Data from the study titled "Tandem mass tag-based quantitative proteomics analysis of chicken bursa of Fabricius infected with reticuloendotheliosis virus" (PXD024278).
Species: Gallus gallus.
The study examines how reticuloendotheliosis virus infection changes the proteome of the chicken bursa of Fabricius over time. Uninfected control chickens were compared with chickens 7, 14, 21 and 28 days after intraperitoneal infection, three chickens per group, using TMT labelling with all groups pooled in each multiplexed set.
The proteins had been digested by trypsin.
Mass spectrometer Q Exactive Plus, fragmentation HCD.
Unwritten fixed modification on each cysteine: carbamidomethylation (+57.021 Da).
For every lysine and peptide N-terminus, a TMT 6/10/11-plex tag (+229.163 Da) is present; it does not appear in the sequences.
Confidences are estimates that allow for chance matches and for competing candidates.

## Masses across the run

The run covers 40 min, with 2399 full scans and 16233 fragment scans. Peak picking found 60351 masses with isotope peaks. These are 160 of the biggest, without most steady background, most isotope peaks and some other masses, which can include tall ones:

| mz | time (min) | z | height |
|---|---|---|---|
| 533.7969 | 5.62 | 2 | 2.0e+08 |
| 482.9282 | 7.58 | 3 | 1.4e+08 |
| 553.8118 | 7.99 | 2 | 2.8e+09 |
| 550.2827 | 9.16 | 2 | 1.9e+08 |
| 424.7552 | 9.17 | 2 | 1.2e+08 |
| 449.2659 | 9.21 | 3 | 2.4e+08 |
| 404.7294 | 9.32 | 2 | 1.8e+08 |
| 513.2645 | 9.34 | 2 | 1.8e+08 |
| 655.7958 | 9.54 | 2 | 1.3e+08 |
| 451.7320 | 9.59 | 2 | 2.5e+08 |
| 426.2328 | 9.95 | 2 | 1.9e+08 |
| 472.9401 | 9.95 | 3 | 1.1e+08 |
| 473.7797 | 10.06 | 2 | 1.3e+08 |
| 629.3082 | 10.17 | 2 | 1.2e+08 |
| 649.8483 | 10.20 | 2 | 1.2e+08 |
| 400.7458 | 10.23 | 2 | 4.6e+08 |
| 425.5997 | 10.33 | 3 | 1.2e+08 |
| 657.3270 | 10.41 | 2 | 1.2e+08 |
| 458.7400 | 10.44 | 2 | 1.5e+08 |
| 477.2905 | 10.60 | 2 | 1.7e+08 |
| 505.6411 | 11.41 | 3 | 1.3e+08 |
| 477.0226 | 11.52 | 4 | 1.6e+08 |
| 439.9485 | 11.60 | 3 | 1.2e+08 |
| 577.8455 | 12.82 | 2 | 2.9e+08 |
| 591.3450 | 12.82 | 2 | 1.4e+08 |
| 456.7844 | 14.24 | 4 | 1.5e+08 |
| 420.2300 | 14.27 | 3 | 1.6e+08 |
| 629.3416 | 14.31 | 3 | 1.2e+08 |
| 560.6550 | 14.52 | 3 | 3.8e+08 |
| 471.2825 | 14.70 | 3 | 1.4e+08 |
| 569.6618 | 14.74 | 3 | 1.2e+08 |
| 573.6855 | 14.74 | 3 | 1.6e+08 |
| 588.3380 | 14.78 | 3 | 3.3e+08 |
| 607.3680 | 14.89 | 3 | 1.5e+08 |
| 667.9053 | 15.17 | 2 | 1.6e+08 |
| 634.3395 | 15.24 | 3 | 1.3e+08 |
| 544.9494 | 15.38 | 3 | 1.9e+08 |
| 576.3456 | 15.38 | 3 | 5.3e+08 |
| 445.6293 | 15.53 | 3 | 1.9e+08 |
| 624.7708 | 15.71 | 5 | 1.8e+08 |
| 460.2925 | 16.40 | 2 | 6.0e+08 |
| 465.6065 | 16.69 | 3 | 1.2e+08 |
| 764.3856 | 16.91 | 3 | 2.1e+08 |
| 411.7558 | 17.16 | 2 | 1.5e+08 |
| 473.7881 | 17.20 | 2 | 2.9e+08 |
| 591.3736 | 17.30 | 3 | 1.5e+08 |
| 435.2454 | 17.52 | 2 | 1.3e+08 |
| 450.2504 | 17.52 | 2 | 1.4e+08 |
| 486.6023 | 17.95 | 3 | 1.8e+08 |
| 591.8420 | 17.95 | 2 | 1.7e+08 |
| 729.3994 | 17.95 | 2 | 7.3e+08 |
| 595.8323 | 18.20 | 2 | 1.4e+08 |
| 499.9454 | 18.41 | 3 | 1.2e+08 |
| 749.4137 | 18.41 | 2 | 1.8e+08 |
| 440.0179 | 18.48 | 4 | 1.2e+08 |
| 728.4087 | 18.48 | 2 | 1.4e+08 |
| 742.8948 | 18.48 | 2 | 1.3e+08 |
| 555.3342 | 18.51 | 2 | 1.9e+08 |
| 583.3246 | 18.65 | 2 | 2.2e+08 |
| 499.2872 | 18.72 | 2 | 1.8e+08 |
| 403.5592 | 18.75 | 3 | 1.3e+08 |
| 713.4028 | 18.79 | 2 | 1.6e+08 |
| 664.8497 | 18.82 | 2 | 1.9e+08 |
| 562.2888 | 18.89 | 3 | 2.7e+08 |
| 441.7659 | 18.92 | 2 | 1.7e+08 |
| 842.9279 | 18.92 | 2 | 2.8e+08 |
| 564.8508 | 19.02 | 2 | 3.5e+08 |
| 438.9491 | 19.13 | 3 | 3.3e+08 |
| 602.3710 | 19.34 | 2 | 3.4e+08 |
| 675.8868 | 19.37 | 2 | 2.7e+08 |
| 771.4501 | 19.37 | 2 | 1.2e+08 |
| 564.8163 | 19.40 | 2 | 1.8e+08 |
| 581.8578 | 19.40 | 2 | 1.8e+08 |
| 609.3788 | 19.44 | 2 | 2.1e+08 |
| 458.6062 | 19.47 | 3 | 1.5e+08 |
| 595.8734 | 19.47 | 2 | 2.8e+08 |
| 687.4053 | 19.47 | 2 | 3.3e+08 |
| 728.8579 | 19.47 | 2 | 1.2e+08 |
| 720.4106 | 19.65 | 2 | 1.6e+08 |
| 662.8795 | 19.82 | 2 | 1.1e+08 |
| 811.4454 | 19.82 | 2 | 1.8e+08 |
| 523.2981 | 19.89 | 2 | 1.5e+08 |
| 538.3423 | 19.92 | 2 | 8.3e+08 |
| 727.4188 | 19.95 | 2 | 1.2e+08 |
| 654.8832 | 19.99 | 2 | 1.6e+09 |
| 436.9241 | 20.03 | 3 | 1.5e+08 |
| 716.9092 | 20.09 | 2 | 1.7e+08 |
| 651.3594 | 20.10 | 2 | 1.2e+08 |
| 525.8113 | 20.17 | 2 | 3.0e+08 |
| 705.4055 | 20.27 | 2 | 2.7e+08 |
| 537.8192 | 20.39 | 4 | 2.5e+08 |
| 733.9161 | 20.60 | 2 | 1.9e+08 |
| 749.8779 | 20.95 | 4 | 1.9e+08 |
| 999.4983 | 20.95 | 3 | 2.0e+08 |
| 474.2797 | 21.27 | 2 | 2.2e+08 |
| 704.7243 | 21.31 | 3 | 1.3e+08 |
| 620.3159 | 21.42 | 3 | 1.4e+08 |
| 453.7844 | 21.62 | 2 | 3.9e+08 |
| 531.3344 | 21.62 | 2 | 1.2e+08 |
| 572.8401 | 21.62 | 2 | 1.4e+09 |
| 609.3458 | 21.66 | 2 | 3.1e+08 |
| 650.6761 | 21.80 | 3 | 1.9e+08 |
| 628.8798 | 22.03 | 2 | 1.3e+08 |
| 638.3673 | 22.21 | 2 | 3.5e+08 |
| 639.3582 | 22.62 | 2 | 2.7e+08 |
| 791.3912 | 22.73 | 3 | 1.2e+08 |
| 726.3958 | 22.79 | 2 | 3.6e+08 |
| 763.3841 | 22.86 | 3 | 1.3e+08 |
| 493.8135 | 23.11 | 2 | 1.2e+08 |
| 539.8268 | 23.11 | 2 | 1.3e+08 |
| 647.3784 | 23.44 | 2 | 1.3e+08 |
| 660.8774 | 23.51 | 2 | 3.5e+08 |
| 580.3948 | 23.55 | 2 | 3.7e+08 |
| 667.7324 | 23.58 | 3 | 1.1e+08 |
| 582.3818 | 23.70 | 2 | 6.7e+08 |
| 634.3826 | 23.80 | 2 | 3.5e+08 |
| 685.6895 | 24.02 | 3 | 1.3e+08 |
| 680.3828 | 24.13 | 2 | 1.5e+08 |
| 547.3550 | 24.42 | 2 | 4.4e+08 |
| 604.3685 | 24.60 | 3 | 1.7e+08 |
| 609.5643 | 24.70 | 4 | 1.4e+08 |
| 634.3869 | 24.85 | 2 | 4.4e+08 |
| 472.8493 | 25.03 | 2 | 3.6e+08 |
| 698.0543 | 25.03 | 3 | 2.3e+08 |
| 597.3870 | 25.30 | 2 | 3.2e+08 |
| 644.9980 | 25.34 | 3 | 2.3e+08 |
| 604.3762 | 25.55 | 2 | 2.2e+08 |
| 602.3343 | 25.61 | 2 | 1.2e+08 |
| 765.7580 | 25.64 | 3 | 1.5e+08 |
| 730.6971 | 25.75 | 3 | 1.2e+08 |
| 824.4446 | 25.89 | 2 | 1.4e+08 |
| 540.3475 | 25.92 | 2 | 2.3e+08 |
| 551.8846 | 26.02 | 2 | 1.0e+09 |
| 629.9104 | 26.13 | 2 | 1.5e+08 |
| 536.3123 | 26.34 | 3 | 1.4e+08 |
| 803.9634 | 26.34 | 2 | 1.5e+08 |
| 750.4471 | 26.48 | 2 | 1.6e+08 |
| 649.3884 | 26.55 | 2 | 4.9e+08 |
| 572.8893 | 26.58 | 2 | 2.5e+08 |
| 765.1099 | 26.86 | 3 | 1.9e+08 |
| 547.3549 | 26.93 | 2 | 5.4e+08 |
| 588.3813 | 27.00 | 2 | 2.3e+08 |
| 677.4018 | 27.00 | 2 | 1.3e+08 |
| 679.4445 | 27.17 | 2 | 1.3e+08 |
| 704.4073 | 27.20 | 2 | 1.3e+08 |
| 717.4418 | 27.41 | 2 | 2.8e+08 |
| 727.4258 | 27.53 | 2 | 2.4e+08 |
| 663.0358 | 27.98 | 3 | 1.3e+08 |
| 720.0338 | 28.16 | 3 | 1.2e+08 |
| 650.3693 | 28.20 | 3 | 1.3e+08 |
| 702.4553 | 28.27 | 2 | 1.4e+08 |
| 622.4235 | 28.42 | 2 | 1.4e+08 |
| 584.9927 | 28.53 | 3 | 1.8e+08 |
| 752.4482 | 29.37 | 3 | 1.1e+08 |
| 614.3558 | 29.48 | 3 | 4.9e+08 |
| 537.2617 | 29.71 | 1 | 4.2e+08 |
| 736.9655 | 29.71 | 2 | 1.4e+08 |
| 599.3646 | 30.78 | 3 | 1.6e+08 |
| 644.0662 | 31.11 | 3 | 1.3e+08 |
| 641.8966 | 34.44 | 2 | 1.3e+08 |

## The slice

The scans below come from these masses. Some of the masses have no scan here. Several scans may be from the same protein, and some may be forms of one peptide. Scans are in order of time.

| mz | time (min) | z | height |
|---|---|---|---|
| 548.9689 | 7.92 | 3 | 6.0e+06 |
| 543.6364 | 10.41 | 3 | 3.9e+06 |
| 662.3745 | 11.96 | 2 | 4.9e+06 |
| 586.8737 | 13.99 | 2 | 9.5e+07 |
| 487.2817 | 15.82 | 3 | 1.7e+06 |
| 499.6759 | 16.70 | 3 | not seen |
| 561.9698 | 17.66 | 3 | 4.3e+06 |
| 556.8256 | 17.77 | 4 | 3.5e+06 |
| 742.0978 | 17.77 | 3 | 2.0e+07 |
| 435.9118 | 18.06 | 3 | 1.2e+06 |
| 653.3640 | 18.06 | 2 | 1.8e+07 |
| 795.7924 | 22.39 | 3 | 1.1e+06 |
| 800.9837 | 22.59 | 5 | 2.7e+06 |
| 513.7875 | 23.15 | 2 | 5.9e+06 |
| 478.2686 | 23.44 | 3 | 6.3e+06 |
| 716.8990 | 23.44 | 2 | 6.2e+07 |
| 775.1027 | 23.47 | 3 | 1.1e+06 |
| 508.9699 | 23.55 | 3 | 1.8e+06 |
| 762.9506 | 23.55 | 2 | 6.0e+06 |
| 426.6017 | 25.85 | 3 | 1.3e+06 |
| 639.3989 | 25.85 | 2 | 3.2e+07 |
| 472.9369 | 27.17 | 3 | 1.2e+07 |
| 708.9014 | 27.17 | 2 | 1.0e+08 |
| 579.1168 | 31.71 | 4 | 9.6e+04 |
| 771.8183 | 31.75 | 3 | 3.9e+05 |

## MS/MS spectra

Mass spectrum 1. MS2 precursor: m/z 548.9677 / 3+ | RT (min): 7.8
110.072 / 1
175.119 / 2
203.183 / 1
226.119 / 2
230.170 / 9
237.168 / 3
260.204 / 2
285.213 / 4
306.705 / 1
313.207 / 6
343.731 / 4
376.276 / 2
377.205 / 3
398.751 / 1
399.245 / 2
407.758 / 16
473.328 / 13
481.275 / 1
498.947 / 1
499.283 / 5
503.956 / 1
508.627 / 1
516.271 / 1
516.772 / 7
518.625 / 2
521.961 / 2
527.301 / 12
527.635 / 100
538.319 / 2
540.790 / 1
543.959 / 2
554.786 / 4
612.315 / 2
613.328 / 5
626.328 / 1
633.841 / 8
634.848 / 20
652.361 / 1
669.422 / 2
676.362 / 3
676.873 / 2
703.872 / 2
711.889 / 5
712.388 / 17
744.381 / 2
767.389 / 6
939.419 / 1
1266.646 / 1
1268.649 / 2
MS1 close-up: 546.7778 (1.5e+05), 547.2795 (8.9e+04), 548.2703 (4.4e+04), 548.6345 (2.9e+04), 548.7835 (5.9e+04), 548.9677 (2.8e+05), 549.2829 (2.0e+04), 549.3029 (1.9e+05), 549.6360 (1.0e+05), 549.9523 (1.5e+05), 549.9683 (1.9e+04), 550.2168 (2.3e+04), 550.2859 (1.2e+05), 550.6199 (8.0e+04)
Sequence: M[Oxidation]PQNN[Deamidated]QGRPK [favoured]; else M[Oxidation]PQN[Deamidated]NQGRPK [outside chance]
Ions assigned (first sequence):
376.276  y1
473.328  y2
237.168  y2++
343.731  y4++
407.758  y5++
634.848  y9++
377.205  b1
306.705  y3-NH3++
669.422  y4-NH3
399.245  y5-NH3++
538.319  b3-CH4SO
652.361  b4-CH4SO
767.389  b5-CH4SO
527.635  p-CH4SO+++
230.170  whole tag

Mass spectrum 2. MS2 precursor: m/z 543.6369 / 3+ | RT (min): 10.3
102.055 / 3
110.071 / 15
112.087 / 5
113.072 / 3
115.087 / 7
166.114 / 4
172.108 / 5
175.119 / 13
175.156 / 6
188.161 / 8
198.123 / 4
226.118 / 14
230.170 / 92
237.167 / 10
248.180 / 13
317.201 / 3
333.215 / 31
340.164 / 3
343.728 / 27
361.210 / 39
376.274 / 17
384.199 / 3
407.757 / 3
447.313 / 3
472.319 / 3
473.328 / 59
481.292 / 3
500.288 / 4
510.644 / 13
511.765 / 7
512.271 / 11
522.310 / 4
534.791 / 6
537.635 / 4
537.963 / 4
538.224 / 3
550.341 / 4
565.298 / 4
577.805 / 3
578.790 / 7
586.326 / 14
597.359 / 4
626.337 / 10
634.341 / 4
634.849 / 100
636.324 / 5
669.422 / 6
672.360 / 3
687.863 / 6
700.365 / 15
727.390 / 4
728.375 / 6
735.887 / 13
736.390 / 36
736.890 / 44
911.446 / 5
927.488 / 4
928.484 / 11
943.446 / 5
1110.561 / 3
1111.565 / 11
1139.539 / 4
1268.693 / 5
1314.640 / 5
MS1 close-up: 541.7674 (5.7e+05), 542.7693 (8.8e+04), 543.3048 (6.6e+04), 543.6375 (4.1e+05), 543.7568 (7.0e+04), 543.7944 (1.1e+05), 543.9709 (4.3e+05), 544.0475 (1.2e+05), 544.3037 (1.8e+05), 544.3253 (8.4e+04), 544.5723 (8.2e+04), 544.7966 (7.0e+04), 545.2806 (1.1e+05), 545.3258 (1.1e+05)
Sequence: MPQNN[Deamidated]QGRPK [probable]; else MPQNNQ[Deamidated]GRPK [outside chance]
Ions assigned (first sequence):
376.274  y1
473.328  y2
237.167  y2++
343.728  y4++
407.757  y5++
1268.693  y9
634.849  y9++
361.210  b1
586.326  b3
700.365  b4
943.446  b6
578.790  b8++
669.422  y4-NH3
577.805  y8-NH3++
626.337  y9-NH3++
1139.539  b8-NH3
333.215  a1
537.635  p-H2O+++
537.963  p-NH3+++
198.123  PQ-CO internal
226.118  PQ internal
340.164  PQN internal
112.087  Imm-R-NH3
230.170  whole tag

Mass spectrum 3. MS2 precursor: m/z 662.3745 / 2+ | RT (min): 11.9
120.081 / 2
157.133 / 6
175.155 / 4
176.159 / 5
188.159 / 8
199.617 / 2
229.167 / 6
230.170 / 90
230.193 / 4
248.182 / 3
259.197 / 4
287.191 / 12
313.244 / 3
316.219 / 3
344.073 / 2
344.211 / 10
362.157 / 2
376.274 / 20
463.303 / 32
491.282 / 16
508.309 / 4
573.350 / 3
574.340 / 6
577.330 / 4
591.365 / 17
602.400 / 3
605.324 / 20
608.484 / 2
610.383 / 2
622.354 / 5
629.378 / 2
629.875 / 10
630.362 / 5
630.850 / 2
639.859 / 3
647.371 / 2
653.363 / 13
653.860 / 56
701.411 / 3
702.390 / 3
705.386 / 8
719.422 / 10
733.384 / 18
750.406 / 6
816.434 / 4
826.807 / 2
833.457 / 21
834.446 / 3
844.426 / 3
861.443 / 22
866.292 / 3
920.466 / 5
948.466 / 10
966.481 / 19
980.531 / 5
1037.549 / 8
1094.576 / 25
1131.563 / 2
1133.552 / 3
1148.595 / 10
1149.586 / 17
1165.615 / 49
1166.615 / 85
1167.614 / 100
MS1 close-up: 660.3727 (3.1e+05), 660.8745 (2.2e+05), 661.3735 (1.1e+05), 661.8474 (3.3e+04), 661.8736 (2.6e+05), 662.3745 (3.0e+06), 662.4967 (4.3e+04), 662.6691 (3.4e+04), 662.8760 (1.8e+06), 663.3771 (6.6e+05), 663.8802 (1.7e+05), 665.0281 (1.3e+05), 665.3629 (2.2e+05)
Sequence: GGFNQQSK [secure]
Ions assigned:
376.274  y1
463.303  y2
591.365  y3
719.422  y4
833.457  y5
980.531  y6
1037.549  y7
287.191  b1
344.211  b2
491.282  b3
605.324  b4
733.384  b5
861.443  b6
948.466  b7
573.350  y3-H2O
574.340  y3-NH3
701.411  y4-H2O
702.390  y4-NH3
816.434  y5-NH3
844.426  b6-NH3
259.197  a1
316.219  a2
577.330  a4
705.386  a5
653.363  p-H2O++
653.860  p-NH3++
120.081  Imm-F
230.170  whole tag

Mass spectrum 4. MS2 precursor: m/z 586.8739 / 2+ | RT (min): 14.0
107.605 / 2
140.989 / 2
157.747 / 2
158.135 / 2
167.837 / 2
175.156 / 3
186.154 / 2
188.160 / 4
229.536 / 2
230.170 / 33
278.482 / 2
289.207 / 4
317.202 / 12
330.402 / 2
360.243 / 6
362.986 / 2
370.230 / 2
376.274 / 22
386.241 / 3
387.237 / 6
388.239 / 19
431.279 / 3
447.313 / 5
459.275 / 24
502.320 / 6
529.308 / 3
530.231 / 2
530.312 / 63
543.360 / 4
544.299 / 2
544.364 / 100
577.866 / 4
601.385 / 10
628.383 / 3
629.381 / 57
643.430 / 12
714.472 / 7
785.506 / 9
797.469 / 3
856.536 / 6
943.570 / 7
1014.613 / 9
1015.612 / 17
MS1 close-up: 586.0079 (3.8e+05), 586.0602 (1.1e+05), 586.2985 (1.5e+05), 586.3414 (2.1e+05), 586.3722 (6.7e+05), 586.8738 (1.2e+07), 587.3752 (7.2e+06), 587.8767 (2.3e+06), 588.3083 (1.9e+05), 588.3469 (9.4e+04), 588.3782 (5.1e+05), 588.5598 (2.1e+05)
Sequence: SAAAVPAK [secure]
Ions assigned:
376.274  y1
447.313  y2
544.364  y3
643.430  y4
714.472  y5
785.506  y6
856.536  y7
317.202  b1
388.239  b2
459.275  b3
530.312  b4
629.381  b5
797.469  b7
370.230  b2-H2O
289.207  a1
360.243  a2
431.279  a3
502.320  a4
601.385  a5
577.866  p-H2O++
230.170  whole tag

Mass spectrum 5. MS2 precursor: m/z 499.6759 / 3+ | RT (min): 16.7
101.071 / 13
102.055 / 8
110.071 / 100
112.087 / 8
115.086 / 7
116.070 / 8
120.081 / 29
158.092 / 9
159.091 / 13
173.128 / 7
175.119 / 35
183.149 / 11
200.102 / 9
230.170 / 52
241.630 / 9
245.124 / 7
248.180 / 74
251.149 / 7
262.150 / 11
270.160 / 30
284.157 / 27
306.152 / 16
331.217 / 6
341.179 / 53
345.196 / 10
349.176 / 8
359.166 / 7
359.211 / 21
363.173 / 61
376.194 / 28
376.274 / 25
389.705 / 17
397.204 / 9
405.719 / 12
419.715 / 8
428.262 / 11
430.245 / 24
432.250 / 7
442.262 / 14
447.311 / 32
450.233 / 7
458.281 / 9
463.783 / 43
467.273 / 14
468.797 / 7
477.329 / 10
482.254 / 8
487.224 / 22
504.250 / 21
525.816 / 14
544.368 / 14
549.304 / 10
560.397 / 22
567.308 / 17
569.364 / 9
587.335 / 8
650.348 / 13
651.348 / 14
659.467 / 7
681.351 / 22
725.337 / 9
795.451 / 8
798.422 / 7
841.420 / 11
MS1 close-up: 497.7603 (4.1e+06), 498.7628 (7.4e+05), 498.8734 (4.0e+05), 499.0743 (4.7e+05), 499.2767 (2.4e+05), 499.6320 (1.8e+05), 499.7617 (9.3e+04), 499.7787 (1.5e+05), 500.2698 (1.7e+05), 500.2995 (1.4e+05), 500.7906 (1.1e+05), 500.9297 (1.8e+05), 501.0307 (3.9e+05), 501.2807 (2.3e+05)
Sequence: unidentified

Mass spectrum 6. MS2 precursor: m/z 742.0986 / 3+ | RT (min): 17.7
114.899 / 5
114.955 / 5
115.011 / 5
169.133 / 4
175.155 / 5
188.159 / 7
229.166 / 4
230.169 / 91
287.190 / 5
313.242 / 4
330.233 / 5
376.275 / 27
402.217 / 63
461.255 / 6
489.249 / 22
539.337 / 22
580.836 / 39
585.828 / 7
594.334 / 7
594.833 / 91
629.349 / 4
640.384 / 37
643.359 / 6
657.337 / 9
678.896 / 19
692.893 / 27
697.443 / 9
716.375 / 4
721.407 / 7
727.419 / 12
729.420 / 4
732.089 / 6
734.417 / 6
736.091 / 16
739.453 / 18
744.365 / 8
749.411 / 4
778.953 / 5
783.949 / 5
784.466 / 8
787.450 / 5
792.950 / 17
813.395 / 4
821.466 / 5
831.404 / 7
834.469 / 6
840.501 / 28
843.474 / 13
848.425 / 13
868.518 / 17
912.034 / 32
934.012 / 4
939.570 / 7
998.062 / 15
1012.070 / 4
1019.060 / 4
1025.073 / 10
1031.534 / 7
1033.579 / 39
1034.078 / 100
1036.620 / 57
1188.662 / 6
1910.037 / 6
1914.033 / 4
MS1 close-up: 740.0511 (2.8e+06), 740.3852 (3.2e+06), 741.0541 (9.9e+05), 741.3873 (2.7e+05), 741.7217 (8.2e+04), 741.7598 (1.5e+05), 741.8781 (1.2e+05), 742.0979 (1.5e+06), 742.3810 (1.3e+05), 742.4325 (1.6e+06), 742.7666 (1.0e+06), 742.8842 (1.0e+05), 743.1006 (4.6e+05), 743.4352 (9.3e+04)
Sequence: GDSPASSKPVTVTYK [secure]
Ions assigned:
376.275  y1
539.337  y2
640.384  y3
739.453  y4
840.501  y5
939.570  y6
1036.620  y7
697.443  y8++
784.466  y10++
868.518  y12++
912.034  y13++
287.190  b1
402.217  b2
489.249  b3
657.337  b5
744.365  b6
831.404  b7
1188.662  b8
594.833  b8++
643.359  b9++
692.893  b10++
792.950  b12++
843.474  b13++
813.395  b7-H2O
585.828  b8-H2O++
734.417  b11-H2O++
783.949  b12-H2O++
834.469  b13-H2O++
461.255  a3
716.375  a6
736.091  p-H2O+++
230.169  whole tag

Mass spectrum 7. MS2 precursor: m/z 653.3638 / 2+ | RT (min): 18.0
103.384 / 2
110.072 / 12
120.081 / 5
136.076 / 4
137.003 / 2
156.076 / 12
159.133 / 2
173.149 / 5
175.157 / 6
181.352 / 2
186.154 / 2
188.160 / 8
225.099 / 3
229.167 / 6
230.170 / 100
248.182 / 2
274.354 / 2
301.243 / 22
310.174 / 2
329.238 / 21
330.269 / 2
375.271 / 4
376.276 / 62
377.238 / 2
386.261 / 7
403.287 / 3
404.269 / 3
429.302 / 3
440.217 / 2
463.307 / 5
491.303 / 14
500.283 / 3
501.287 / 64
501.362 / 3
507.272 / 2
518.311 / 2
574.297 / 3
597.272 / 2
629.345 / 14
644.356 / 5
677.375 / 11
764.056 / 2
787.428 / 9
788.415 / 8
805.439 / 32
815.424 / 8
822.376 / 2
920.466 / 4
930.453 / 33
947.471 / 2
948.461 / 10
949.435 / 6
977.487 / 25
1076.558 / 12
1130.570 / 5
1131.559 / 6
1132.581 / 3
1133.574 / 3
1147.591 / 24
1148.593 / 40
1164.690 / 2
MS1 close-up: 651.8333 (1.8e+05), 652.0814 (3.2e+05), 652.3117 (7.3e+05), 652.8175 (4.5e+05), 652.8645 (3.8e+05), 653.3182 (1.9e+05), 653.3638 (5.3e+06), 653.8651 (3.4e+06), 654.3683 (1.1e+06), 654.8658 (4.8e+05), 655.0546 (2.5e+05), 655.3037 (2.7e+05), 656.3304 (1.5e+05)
Sequence: VGDQWDK [secure]
Ions assigned:
376.276  y1
491.303  y2
677.375  y3
805.439  y4
920.466  y5
977.487  y6
329.238  b1
386.261  b2
501.287  b3
629.345  b4
815.424  b5
930.453  b6
787.428  y4-H2O
788.415  y4-NH3
301.243  a1
644.356  p-H2O++
230.170  whole tag

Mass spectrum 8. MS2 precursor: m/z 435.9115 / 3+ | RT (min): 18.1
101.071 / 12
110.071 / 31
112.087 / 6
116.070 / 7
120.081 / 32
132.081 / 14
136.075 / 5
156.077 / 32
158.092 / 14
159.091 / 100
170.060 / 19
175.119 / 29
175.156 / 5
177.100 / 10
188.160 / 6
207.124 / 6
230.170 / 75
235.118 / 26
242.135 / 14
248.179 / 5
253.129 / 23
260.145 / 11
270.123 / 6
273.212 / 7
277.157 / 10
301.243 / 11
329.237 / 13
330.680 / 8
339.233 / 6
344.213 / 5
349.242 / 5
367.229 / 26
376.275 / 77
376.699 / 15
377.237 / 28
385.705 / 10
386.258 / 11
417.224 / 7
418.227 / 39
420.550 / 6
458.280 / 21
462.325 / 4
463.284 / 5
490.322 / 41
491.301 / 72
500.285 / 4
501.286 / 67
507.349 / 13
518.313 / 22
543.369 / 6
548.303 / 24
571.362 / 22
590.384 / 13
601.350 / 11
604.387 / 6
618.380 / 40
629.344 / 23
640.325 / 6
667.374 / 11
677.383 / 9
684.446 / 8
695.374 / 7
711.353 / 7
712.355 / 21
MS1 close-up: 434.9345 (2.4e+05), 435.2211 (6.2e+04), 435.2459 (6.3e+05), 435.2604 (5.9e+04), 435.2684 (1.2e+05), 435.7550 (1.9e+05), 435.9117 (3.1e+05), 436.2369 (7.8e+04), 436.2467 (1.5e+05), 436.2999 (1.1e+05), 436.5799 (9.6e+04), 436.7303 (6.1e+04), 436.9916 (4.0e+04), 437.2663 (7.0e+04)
Same neutral mass as scan 7, at another charge and at about the same time. The peaks in common include scan 7's b1, b2, b3, b4, y1, y2 and y3.
Sequence: VGDQWDK [secure]
Ions assigned:
376.275  y1
491.301  y2
677.383  y3
329.237  b1
386.258  b2
501.286  b3
629.344  b4
330.680  y3-NH3++
301.243  a1
601.350  a4
101.071  Imm-Q
159.091  Imm-W
230.170  whole tag

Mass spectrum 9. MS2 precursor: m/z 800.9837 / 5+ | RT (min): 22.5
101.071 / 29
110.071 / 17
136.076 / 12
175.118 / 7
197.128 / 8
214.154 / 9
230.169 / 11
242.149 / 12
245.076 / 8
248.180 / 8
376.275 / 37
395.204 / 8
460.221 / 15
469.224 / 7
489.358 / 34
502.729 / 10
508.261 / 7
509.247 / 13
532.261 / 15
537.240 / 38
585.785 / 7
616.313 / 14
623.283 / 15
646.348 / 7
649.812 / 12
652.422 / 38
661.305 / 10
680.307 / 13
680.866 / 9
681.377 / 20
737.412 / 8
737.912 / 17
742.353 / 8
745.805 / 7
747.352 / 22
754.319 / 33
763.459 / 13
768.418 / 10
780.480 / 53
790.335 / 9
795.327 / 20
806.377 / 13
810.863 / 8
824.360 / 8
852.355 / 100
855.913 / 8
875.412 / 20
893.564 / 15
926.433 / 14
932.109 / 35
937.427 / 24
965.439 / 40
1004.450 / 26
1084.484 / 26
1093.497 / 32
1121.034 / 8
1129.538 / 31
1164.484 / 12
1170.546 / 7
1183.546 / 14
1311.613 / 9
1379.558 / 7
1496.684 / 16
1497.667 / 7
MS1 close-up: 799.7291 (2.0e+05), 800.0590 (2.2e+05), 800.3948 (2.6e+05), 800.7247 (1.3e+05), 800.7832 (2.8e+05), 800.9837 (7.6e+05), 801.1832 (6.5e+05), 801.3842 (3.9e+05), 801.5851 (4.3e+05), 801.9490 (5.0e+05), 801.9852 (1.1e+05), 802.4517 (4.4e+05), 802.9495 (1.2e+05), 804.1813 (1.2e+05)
Sequence: YDN[Deamidated]GNGIQLPGTSGHPQTIGHQGQQVFFEEHGYR as its M+2 isotope [probable]
Ions assigned:
175.118  y1
395.204  y3
532.261  y4
661.305  y5
790.335  y6
937.427  y7
1084.484  y8
1183.546  y9
1311.613  y10
1496.684  y12
1129.538  y19++
932.109  y25+++
508.261  b2
623.283  b3
680.307  b4
1121.034  y19-NH3++
537.240  PGTSGH internal
101.071  Imm-Q
110.071  Imm-H
136.076  Imm-Y
230.169  whole tag

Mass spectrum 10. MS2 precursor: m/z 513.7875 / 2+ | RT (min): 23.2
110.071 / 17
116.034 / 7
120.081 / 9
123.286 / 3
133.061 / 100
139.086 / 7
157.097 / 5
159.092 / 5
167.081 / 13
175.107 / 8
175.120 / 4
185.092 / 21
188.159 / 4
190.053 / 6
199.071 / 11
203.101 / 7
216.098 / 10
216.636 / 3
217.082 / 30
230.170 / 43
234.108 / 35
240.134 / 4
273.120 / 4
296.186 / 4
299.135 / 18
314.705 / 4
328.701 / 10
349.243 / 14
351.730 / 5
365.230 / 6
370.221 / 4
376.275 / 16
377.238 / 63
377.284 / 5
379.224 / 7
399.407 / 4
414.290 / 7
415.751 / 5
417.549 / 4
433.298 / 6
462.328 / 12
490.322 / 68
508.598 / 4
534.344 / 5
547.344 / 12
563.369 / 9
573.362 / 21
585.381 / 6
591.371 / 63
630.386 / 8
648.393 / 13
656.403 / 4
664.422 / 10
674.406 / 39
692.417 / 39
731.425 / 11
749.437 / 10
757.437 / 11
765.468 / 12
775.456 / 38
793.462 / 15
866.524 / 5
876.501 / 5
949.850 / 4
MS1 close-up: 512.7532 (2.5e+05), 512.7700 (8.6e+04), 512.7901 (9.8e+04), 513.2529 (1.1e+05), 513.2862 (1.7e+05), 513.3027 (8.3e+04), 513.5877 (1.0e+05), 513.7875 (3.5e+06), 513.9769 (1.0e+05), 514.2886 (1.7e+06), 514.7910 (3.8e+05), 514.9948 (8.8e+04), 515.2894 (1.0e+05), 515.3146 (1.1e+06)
Sequence: FLTTTTN [secure]
Ions assigned:
133.061  y1
234.108  y2
377.238  b1
490.322  b2
591.371  b3
692.417  b4
793.462  b5
116.034  y1-NH3
216.098  y2-H2O
217.082  y2-NH3
573.362  b3-H2O
674.406  b4-H2O
775.456  b5-H2O
876.501  b6-H2O
349.243  a1
462.328  a2
563.369  a3
664.422  a4
765.468  a5
175.107  TT-CO internal
185.092  TT-H2O internal
203.101  TT internal
120.081  Imm-F
230.170  whole tag

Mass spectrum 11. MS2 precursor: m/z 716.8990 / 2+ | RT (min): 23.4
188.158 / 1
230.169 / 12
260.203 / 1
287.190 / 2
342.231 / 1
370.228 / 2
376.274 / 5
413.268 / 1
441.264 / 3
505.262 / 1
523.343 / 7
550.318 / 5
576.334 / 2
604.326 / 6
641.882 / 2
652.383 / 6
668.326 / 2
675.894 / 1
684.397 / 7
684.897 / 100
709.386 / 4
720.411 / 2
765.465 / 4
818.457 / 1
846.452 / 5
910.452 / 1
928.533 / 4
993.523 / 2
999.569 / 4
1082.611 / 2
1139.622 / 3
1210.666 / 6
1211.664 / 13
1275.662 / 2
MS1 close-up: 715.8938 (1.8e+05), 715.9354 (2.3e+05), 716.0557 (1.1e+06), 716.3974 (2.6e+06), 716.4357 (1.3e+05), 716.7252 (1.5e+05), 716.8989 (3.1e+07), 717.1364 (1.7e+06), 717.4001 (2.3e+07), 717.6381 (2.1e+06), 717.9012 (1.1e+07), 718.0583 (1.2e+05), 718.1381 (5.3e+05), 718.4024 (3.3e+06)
Sequence: GM[Oxidation]AYIEFK [secure]
Ions assigned:
376.274  y1
523.343  y2
652.383  y3
765.465  y4
928.533  y5
999.569  y6
287.190  b1
505.262  b3
668.326  b4
910.452  b6
1082.611  y7-CH4SO
370.228  b2-CH4SO
441.264  b3-CH4SO
604.326  b4-CH4SO
846.452  b6-CH4SO
993.523  b7-CH4SO
684.897  p-CH4SO++
230.169  whole tag

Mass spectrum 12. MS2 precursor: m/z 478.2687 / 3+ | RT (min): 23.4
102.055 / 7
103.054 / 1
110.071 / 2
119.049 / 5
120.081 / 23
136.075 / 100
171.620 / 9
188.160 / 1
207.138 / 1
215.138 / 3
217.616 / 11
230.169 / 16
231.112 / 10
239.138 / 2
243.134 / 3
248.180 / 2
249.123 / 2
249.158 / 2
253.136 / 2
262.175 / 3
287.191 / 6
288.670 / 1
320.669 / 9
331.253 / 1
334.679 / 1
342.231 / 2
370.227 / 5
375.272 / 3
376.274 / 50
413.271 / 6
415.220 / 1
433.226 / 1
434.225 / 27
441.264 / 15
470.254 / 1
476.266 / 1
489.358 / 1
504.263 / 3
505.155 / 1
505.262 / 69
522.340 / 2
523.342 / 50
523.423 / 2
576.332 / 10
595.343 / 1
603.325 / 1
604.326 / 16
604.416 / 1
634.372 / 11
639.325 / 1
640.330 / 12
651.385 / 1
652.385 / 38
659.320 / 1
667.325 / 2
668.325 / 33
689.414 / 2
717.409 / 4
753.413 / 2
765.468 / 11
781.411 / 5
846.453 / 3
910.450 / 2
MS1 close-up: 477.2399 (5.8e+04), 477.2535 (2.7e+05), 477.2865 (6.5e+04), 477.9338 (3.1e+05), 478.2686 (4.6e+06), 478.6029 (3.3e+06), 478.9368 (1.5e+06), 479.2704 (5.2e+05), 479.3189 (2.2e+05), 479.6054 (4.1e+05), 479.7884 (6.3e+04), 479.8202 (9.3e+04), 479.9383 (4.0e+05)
The same neutral mass as scan 11, in a different charge state and at about the same time. Shared peaks include that scan's b1, b3, b4, b6, y1, y2, y3 and y4.
Sequence: GM[Oxidation]AYIEFK [secure]
Ions assigned:
376.274  y1
523.342  y2
262.175  y2++
652.385  y3
765.468  y4
287.191  b1
434.225  b2
505.262  b3
668.325  b4
781.411  b5
910.450  b6
634.372  y3-H2O
370.227  b2-CH4SO
441.264  b3-CH4SO
604.326  b4-CH4SO
717.409  b5-CH4SO
846.453  b6-CH4SO
640.330  a4
753.413  a5
215.138  IE-CO internal
243.134  IE internal
102.055  Imm-E
120.081  Imm-F
136.075  Imm-Y
230.169  whole tag

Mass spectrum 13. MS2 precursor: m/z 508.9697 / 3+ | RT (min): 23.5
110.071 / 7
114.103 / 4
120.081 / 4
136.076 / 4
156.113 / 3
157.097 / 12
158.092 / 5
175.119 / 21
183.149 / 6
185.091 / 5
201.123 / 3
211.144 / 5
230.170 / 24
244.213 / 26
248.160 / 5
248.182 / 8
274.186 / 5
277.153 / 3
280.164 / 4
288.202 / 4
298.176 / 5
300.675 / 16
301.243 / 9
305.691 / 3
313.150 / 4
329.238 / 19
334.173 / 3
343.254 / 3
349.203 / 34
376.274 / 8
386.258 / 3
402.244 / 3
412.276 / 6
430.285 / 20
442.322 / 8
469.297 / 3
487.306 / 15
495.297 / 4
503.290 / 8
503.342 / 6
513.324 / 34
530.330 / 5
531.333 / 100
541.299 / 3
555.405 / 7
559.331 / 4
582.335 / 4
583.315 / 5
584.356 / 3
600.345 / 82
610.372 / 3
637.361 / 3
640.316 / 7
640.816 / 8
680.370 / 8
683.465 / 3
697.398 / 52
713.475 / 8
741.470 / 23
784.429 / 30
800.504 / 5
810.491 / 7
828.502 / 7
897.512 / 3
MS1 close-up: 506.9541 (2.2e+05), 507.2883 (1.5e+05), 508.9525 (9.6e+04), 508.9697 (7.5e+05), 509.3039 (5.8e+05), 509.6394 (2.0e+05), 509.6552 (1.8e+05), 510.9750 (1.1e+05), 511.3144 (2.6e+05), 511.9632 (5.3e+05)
Sequence: VTTPLSPPTNLR [secure]
Ions assigned:
175.119  y1
288.202  y2
402.244  y3
503.290  y4
600.345  y5
300.675  y5++
697.398  y6
349.203  y6++
784.429  y7
897.512  y8
329.238  b1
430.285  b2
531.333  b3
741.470  b5
828.502  b6
158.092  y1-NH3
582.335  y5-H2O
583.315  y5-NH3
680.370  y6-NH3
412.276  b2-H2O
513.324  b3-H2O
610.372  b4-H2O
810.491  b6-H2O
301.243  a1
503.342  a3
713.475  a5
800.504  a6
157.097  SP-CO internal
183.149  PL-CO internal
185.091  SP internal
201.123  LS internal
211.144  PL internal
280.164  PLS-H2O internal
298.176  PLS internal
313.150  PTN internal
230.170  whole tag

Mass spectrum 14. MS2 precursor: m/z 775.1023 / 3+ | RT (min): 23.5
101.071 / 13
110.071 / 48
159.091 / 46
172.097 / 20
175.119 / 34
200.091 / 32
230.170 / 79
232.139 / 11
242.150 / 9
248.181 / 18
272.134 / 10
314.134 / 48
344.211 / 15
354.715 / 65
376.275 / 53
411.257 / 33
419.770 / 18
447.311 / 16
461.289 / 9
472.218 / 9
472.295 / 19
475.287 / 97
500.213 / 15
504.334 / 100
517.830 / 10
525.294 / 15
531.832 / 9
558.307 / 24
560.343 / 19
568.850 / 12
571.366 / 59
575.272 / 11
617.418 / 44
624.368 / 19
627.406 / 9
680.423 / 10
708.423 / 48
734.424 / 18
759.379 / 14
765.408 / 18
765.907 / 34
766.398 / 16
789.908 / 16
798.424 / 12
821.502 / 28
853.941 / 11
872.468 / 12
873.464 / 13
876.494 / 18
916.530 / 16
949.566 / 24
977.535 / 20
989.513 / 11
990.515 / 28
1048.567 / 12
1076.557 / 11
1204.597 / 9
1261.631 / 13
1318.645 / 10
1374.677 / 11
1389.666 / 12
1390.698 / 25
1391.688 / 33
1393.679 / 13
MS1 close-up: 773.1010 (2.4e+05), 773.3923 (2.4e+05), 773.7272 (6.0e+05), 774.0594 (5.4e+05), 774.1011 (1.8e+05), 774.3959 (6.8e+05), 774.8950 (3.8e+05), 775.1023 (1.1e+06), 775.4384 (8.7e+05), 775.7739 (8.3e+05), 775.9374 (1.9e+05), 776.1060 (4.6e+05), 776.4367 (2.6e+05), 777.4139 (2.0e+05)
Sequence: EIVHLQIGQCGNQIGAK [secure]
Ions assigned:
376.275  y1
447.311  y2
504.334  y3
617.418  y4
916.530  y7
1076.557  y8
1261.631  y10
472.295  b2
571.366  b3
708.423  b4
354.715  b4++
821.502  b5
411.257  b5++
949.566  b6
475.287  b6++
531.832  b7++
560.343  b8++
624.368  b9++
789.908  b12++
853.941  b13++
680.423  a4
242.150  LQ internal
101.071  Imm-Q
110.071  Imm-H
230.170  whole tag
Apparently also in the isolation window: NVDSNLISWNR/2 at m/z 773.91, with y1 175.119, b3 558.307, b5 759.379, b6 872.468, y8 989.513

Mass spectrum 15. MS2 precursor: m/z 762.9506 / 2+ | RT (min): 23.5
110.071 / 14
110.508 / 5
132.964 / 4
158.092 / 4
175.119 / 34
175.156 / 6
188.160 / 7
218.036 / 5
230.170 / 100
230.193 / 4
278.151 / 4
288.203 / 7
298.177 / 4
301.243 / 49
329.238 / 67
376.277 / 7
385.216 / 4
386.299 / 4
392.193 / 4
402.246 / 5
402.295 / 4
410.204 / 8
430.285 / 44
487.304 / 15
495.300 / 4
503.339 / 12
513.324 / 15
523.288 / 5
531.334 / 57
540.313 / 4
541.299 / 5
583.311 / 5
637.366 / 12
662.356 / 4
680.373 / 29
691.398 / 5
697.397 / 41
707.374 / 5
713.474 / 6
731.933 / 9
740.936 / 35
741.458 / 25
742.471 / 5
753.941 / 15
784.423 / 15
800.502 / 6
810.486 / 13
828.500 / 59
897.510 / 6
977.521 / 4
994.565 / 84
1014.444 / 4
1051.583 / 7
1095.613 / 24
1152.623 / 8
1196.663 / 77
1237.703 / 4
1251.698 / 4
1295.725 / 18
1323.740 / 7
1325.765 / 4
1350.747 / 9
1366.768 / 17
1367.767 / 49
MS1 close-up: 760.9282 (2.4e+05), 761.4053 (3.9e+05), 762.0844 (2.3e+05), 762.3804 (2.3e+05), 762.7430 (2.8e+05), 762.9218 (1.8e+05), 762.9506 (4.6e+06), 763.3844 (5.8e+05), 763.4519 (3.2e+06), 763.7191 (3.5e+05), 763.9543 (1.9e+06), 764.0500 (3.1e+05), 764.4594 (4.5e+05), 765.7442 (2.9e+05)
The same neutral mass as scan 13, in a different charge state and at about the same time. Recurring here: that scan's b3, b6, y1, y2, y3, y6, y7 and y8.
Sequence: VTTPLSPPTNLR [secure]
Ions assigned:
175.119  y1
288.203  y2
402.246  y3
697.397  y6
784.423  y7
897.510  y8
994.565  y9
1095.613  y10
1196.663  y11
329.238  b1
430.285  b2
531.334  b3
828.500  b6
1237.703  b10
158.092  y1-NH3
385.216  y3-NH3
680.373  y6-NH3
513.324  b3-H2O
810.486  b6-H2O
301.243  a1
402.295  a2
503.339  a3
800.502  a6
753.941  p-H2O++
298.177  PLS internal
410.204  PPTN internal
523.288  PPTNL internal
230.170  whole tag

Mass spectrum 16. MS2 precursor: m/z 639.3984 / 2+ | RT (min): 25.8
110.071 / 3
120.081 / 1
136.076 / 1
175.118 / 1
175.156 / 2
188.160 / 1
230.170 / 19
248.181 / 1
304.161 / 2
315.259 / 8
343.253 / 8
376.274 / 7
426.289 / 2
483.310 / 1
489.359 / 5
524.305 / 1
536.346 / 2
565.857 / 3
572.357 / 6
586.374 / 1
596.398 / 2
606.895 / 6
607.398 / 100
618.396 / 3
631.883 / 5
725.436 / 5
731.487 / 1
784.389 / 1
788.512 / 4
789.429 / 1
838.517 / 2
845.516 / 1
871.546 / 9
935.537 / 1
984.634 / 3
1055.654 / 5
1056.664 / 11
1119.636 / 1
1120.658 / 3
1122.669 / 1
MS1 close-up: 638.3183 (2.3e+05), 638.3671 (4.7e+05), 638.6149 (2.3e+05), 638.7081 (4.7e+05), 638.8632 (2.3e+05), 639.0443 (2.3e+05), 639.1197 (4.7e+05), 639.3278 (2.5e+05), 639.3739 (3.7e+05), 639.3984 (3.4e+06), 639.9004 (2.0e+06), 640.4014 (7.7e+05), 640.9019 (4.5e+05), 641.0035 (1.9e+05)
Sequence: LM[Oxidation]GLEIK [secure]
Ions assigned:
376.274  y1
489.359  y2
618.396  y3
731.487  y4
788.512  y5
935.537  y6
343.253  b1
789.429  b5
871.546  y6-CH4SO
426.289  b2-CH4SO
483.310  b3-CH4SO
596.398  b4-CH4SO
725.436  b5-CH4SO
838.517  b6-CH4SO
315.259  a1
607.398  p-CH4SO++
230.170  whole tag

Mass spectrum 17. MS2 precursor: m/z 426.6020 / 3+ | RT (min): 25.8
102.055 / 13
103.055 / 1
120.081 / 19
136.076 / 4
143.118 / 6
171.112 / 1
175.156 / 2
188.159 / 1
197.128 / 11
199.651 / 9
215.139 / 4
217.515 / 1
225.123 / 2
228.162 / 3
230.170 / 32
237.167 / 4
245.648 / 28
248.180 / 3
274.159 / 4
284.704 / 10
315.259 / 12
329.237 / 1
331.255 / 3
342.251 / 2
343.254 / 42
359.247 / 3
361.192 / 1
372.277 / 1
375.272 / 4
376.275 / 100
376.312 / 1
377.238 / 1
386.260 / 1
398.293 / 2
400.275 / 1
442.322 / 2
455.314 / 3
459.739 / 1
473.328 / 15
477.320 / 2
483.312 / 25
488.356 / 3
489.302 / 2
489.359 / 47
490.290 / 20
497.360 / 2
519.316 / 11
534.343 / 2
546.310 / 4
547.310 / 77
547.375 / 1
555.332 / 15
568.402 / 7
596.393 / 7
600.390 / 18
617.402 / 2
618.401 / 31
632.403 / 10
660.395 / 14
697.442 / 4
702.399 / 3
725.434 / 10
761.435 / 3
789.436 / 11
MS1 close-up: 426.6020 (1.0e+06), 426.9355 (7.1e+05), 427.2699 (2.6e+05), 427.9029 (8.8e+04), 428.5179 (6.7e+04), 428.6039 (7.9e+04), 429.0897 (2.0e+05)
Same neutral mass as scan 16, in a different charge state and at about the same time. Shared peaks include that scan's b1, b5, y1, y2 and y3.
Sequence: LM[Oxidation]GLEIK [secure]
Ions assigned:
376.275  y1
489.359  y2
618.401  y3
343.254  b1
490.290  b2
547.310  b3
660.395  b4
789.436  b5
359.247  y1-NH3
600.390  y3-H2O
483.312  b3-CH4SO
596.393  b4-CH4SO
725.434  b5-CH4SO
315.259  a1
519.316  a3
632.403  a4
143.118  GL-CO internal
171.112  GL internal
102.055  Imm-E
230.170  whole tag

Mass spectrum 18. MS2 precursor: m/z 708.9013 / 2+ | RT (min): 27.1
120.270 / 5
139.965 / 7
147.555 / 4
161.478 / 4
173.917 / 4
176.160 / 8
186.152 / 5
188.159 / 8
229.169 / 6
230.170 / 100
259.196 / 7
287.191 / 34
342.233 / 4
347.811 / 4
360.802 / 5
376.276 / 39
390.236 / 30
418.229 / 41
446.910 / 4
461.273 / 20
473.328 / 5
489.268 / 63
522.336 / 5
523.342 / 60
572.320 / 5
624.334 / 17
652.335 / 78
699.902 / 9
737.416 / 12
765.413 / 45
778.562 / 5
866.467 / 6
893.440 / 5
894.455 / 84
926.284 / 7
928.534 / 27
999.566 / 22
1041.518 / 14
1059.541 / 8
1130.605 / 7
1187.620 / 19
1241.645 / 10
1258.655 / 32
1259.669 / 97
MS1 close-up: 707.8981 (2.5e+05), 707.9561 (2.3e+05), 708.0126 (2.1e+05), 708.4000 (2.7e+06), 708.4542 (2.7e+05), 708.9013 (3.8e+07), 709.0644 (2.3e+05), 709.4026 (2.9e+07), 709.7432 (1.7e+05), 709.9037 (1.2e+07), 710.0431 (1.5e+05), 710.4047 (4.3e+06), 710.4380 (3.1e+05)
Relative to scan 11, this peptide measures about 16.00 Da lighter. The peaks in common include scan 11's b1, y1, y2, y5 and y6. Shifted by that mass: that scan's b3 to 489.268, b4 to 652.335, b6 to 894.455.
Sequence: GMAYIEFK [secure]
Ions assigned:
376.276  y1
523.342  y2
928.534  y5
999.566  y6
1130.605  y7
287.191  b1
418.229  b2
489.268  b3
652.335  b4
765.413  b5
894.455  b6
1041.518  b7
259.196  a1
390.236  a2
461.273  a3
624.334  a4
737.416  a5
866.467  a6
699.902  p-H2O++
230.170  whole tag

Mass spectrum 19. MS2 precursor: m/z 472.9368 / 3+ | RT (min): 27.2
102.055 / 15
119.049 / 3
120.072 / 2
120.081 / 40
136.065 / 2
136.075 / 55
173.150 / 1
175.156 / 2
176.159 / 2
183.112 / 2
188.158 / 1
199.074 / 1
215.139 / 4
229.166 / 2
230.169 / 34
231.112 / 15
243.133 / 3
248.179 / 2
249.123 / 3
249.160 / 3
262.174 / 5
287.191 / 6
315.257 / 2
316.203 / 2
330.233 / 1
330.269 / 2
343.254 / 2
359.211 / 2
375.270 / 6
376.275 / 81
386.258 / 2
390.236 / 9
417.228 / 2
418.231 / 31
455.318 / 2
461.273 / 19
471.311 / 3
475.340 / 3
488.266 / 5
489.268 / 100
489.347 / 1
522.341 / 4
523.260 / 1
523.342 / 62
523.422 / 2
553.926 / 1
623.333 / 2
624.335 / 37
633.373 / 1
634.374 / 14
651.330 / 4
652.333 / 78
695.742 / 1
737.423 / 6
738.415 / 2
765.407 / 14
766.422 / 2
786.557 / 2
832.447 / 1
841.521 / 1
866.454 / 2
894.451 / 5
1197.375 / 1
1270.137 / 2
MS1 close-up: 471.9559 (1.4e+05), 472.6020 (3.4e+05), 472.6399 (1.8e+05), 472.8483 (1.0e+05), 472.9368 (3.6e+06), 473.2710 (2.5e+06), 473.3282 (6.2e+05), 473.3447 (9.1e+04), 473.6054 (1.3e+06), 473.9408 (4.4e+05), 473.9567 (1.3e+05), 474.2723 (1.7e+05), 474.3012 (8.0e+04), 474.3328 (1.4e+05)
Same neutral mass as scan 18, at another charge and at about the same time. The peaks in common include that scan's b1, b2, b3, b4, b5, b6, y1 and y2.
Sequence: GMAYIEFK [secure]
Ions assigned:
376.275  y1
523.342  y2
262.174  y2++
287.191  b1
418.231  b2
489.268  b3
652.333  b4
765.407  b5
894.451  b6
634.374  y3-H2O
390.236  a2
461.273  a3
624.335  a4
737.423  a5
215.139  IE-CO internal
243.133  IE internal
102.055  Imm-E
120.081  Imm-F
136.075  Imm-Y
230.169  whole tag

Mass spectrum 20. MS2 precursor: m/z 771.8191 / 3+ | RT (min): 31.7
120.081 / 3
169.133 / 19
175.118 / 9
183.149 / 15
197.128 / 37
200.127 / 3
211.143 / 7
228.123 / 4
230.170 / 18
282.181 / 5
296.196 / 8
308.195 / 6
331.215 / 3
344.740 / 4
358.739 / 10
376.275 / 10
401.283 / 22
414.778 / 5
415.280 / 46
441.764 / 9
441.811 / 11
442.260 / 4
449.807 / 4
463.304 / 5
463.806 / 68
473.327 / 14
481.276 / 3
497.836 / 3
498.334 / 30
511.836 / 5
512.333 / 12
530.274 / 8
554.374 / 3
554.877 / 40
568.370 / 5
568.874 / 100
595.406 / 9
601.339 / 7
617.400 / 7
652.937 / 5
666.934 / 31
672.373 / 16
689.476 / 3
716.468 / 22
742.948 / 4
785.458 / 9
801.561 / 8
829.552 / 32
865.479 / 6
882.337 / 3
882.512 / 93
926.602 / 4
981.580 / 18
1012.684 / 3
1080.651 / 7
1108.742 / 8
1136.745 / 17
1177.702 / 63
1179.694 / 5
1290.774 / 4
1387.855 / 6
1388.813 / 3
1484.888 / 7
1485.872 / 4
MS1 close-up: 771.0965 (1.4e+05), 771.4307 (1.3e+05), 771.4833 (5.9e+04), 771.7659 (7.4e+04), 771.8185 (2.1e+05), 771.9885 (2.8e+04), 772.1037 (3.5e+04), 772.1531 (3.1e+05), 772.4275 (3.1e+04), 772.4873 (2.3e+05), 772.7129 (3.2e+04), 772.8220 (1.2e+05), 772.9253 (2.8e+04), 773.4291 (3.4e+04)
Sequence: EKLPPIPVVPIAAQLNR [secure]
Ions assigned:
175.118  y1
601.339  y5
672.373  y6
785.458  y7
882.512  y8
441.764  y8++
981.580  y9
1080.651  y10
1177.702  y11
1290.774  y12
1484.888  y14
742.948  y14++
716.468  b2
358.739  b2++
829.552  b3
415.280  b3++
926.602  b4
463.806  b4++
512.333  b5++
1136.745  b6
568.874  b6++
617.400  b7++
666.934  b8++
865.479  y8-NH3
331.215  a1
801.561  a3
1108.742  a6
169.133  PV-CO internal
183.149  LP-CO internal
197.128  PV internal
211.143  LP internal
282.181  PIA internal
296.196  PVV internal
308.195  LPP internal
481.276  PIAAQ internal
230.170  whole tag

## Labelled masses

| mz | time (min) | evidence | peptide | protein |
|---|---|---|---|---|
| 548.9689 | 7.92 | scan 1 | M[Oxidation]PQNN[Deamidated]QGRPK (site uncertain) | NCL |
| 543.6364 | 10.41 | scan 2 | MPQNN[Deamidated]QGRPK (site uncertain) | NCL |
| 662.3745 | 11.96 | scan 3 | GGFNQQSK | NCL |
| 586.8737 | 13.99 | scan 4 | SAAAVPAK | NCL |
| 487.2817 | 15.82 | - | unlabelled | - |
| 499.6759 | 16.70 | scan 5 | unlabelled | - |
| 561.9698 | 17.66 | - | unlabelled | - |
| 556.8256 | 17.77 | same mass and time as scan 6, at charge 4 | GDSPASSKPVTVTYK | FN1 |
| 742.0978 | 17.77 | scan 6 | GDSPASSKPVTVTYK | FN1 |
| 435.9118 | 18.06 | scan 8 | VGDQWDK | FN1 |
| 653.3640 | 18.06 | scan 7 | VGDQWDK | FN1 |
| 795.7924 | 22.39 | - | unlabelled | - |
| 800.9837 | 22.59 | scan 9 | YDN[Deamidated]GNGIQLPGTSGHPQTIGHQGQQVFFEEHGYR as its M+2 isotope | FN1 |
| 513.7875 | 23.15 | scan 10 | FLTTTTN | FN1 |
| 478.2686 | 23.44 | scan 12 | GM[Oxidation]AYIEFK | NCL |
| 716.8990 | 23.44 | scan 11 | GM[Oxidation]AYIEFK | NCL |
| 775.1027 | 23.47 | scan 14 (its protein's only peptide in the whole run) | EIVHLQIGQCGNQIGAK | Tubulin beta-6 chain (P09207) (rests on one peptide) |
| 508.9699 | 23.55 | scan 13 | VTTPLSPPTNLR | FN1 |
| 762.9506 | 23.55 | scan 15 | VTTPLSPPTNLR | FN1 |
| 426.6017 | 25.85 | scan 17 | LM[Oxidation]GLEIK | NCL |
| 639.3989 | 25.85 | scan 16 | LM[Oxidation]GLEIK | NCL |
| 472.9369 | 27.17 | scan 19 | GMAYIEFK | NCL |
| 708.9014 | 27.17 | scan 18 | GMAYIEFK | NCL |
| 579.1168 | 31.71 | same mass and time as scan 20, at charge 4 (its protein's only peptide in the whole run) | EKLPPIPVVPIAAQLNR | SPAG1 (rests on one peptide) |
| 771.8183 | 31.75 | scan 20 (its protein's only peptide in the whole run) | EKLPPIPVVPIAAQLNR | SPAG1 (rests on one peptide) |

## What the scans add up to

- Scans 1, 2, 3, 4, 11, 12, 16, 17, 18 and 19: 5 peptides of Nucleolin (NCL, P15771). These scans cover residues 153-160, 345-351, 409-416, 489-498 and 546-553 of its 694 residues.
- Scans 6, 7, 8, 9, 10, 13 and 15: 5 peptides of Fibronectin (FN1, P11722). These scans cover residues 485-491, 1174-1185, 1620-1634, 2007-2013 and 2122-2155 of its 2483 residues.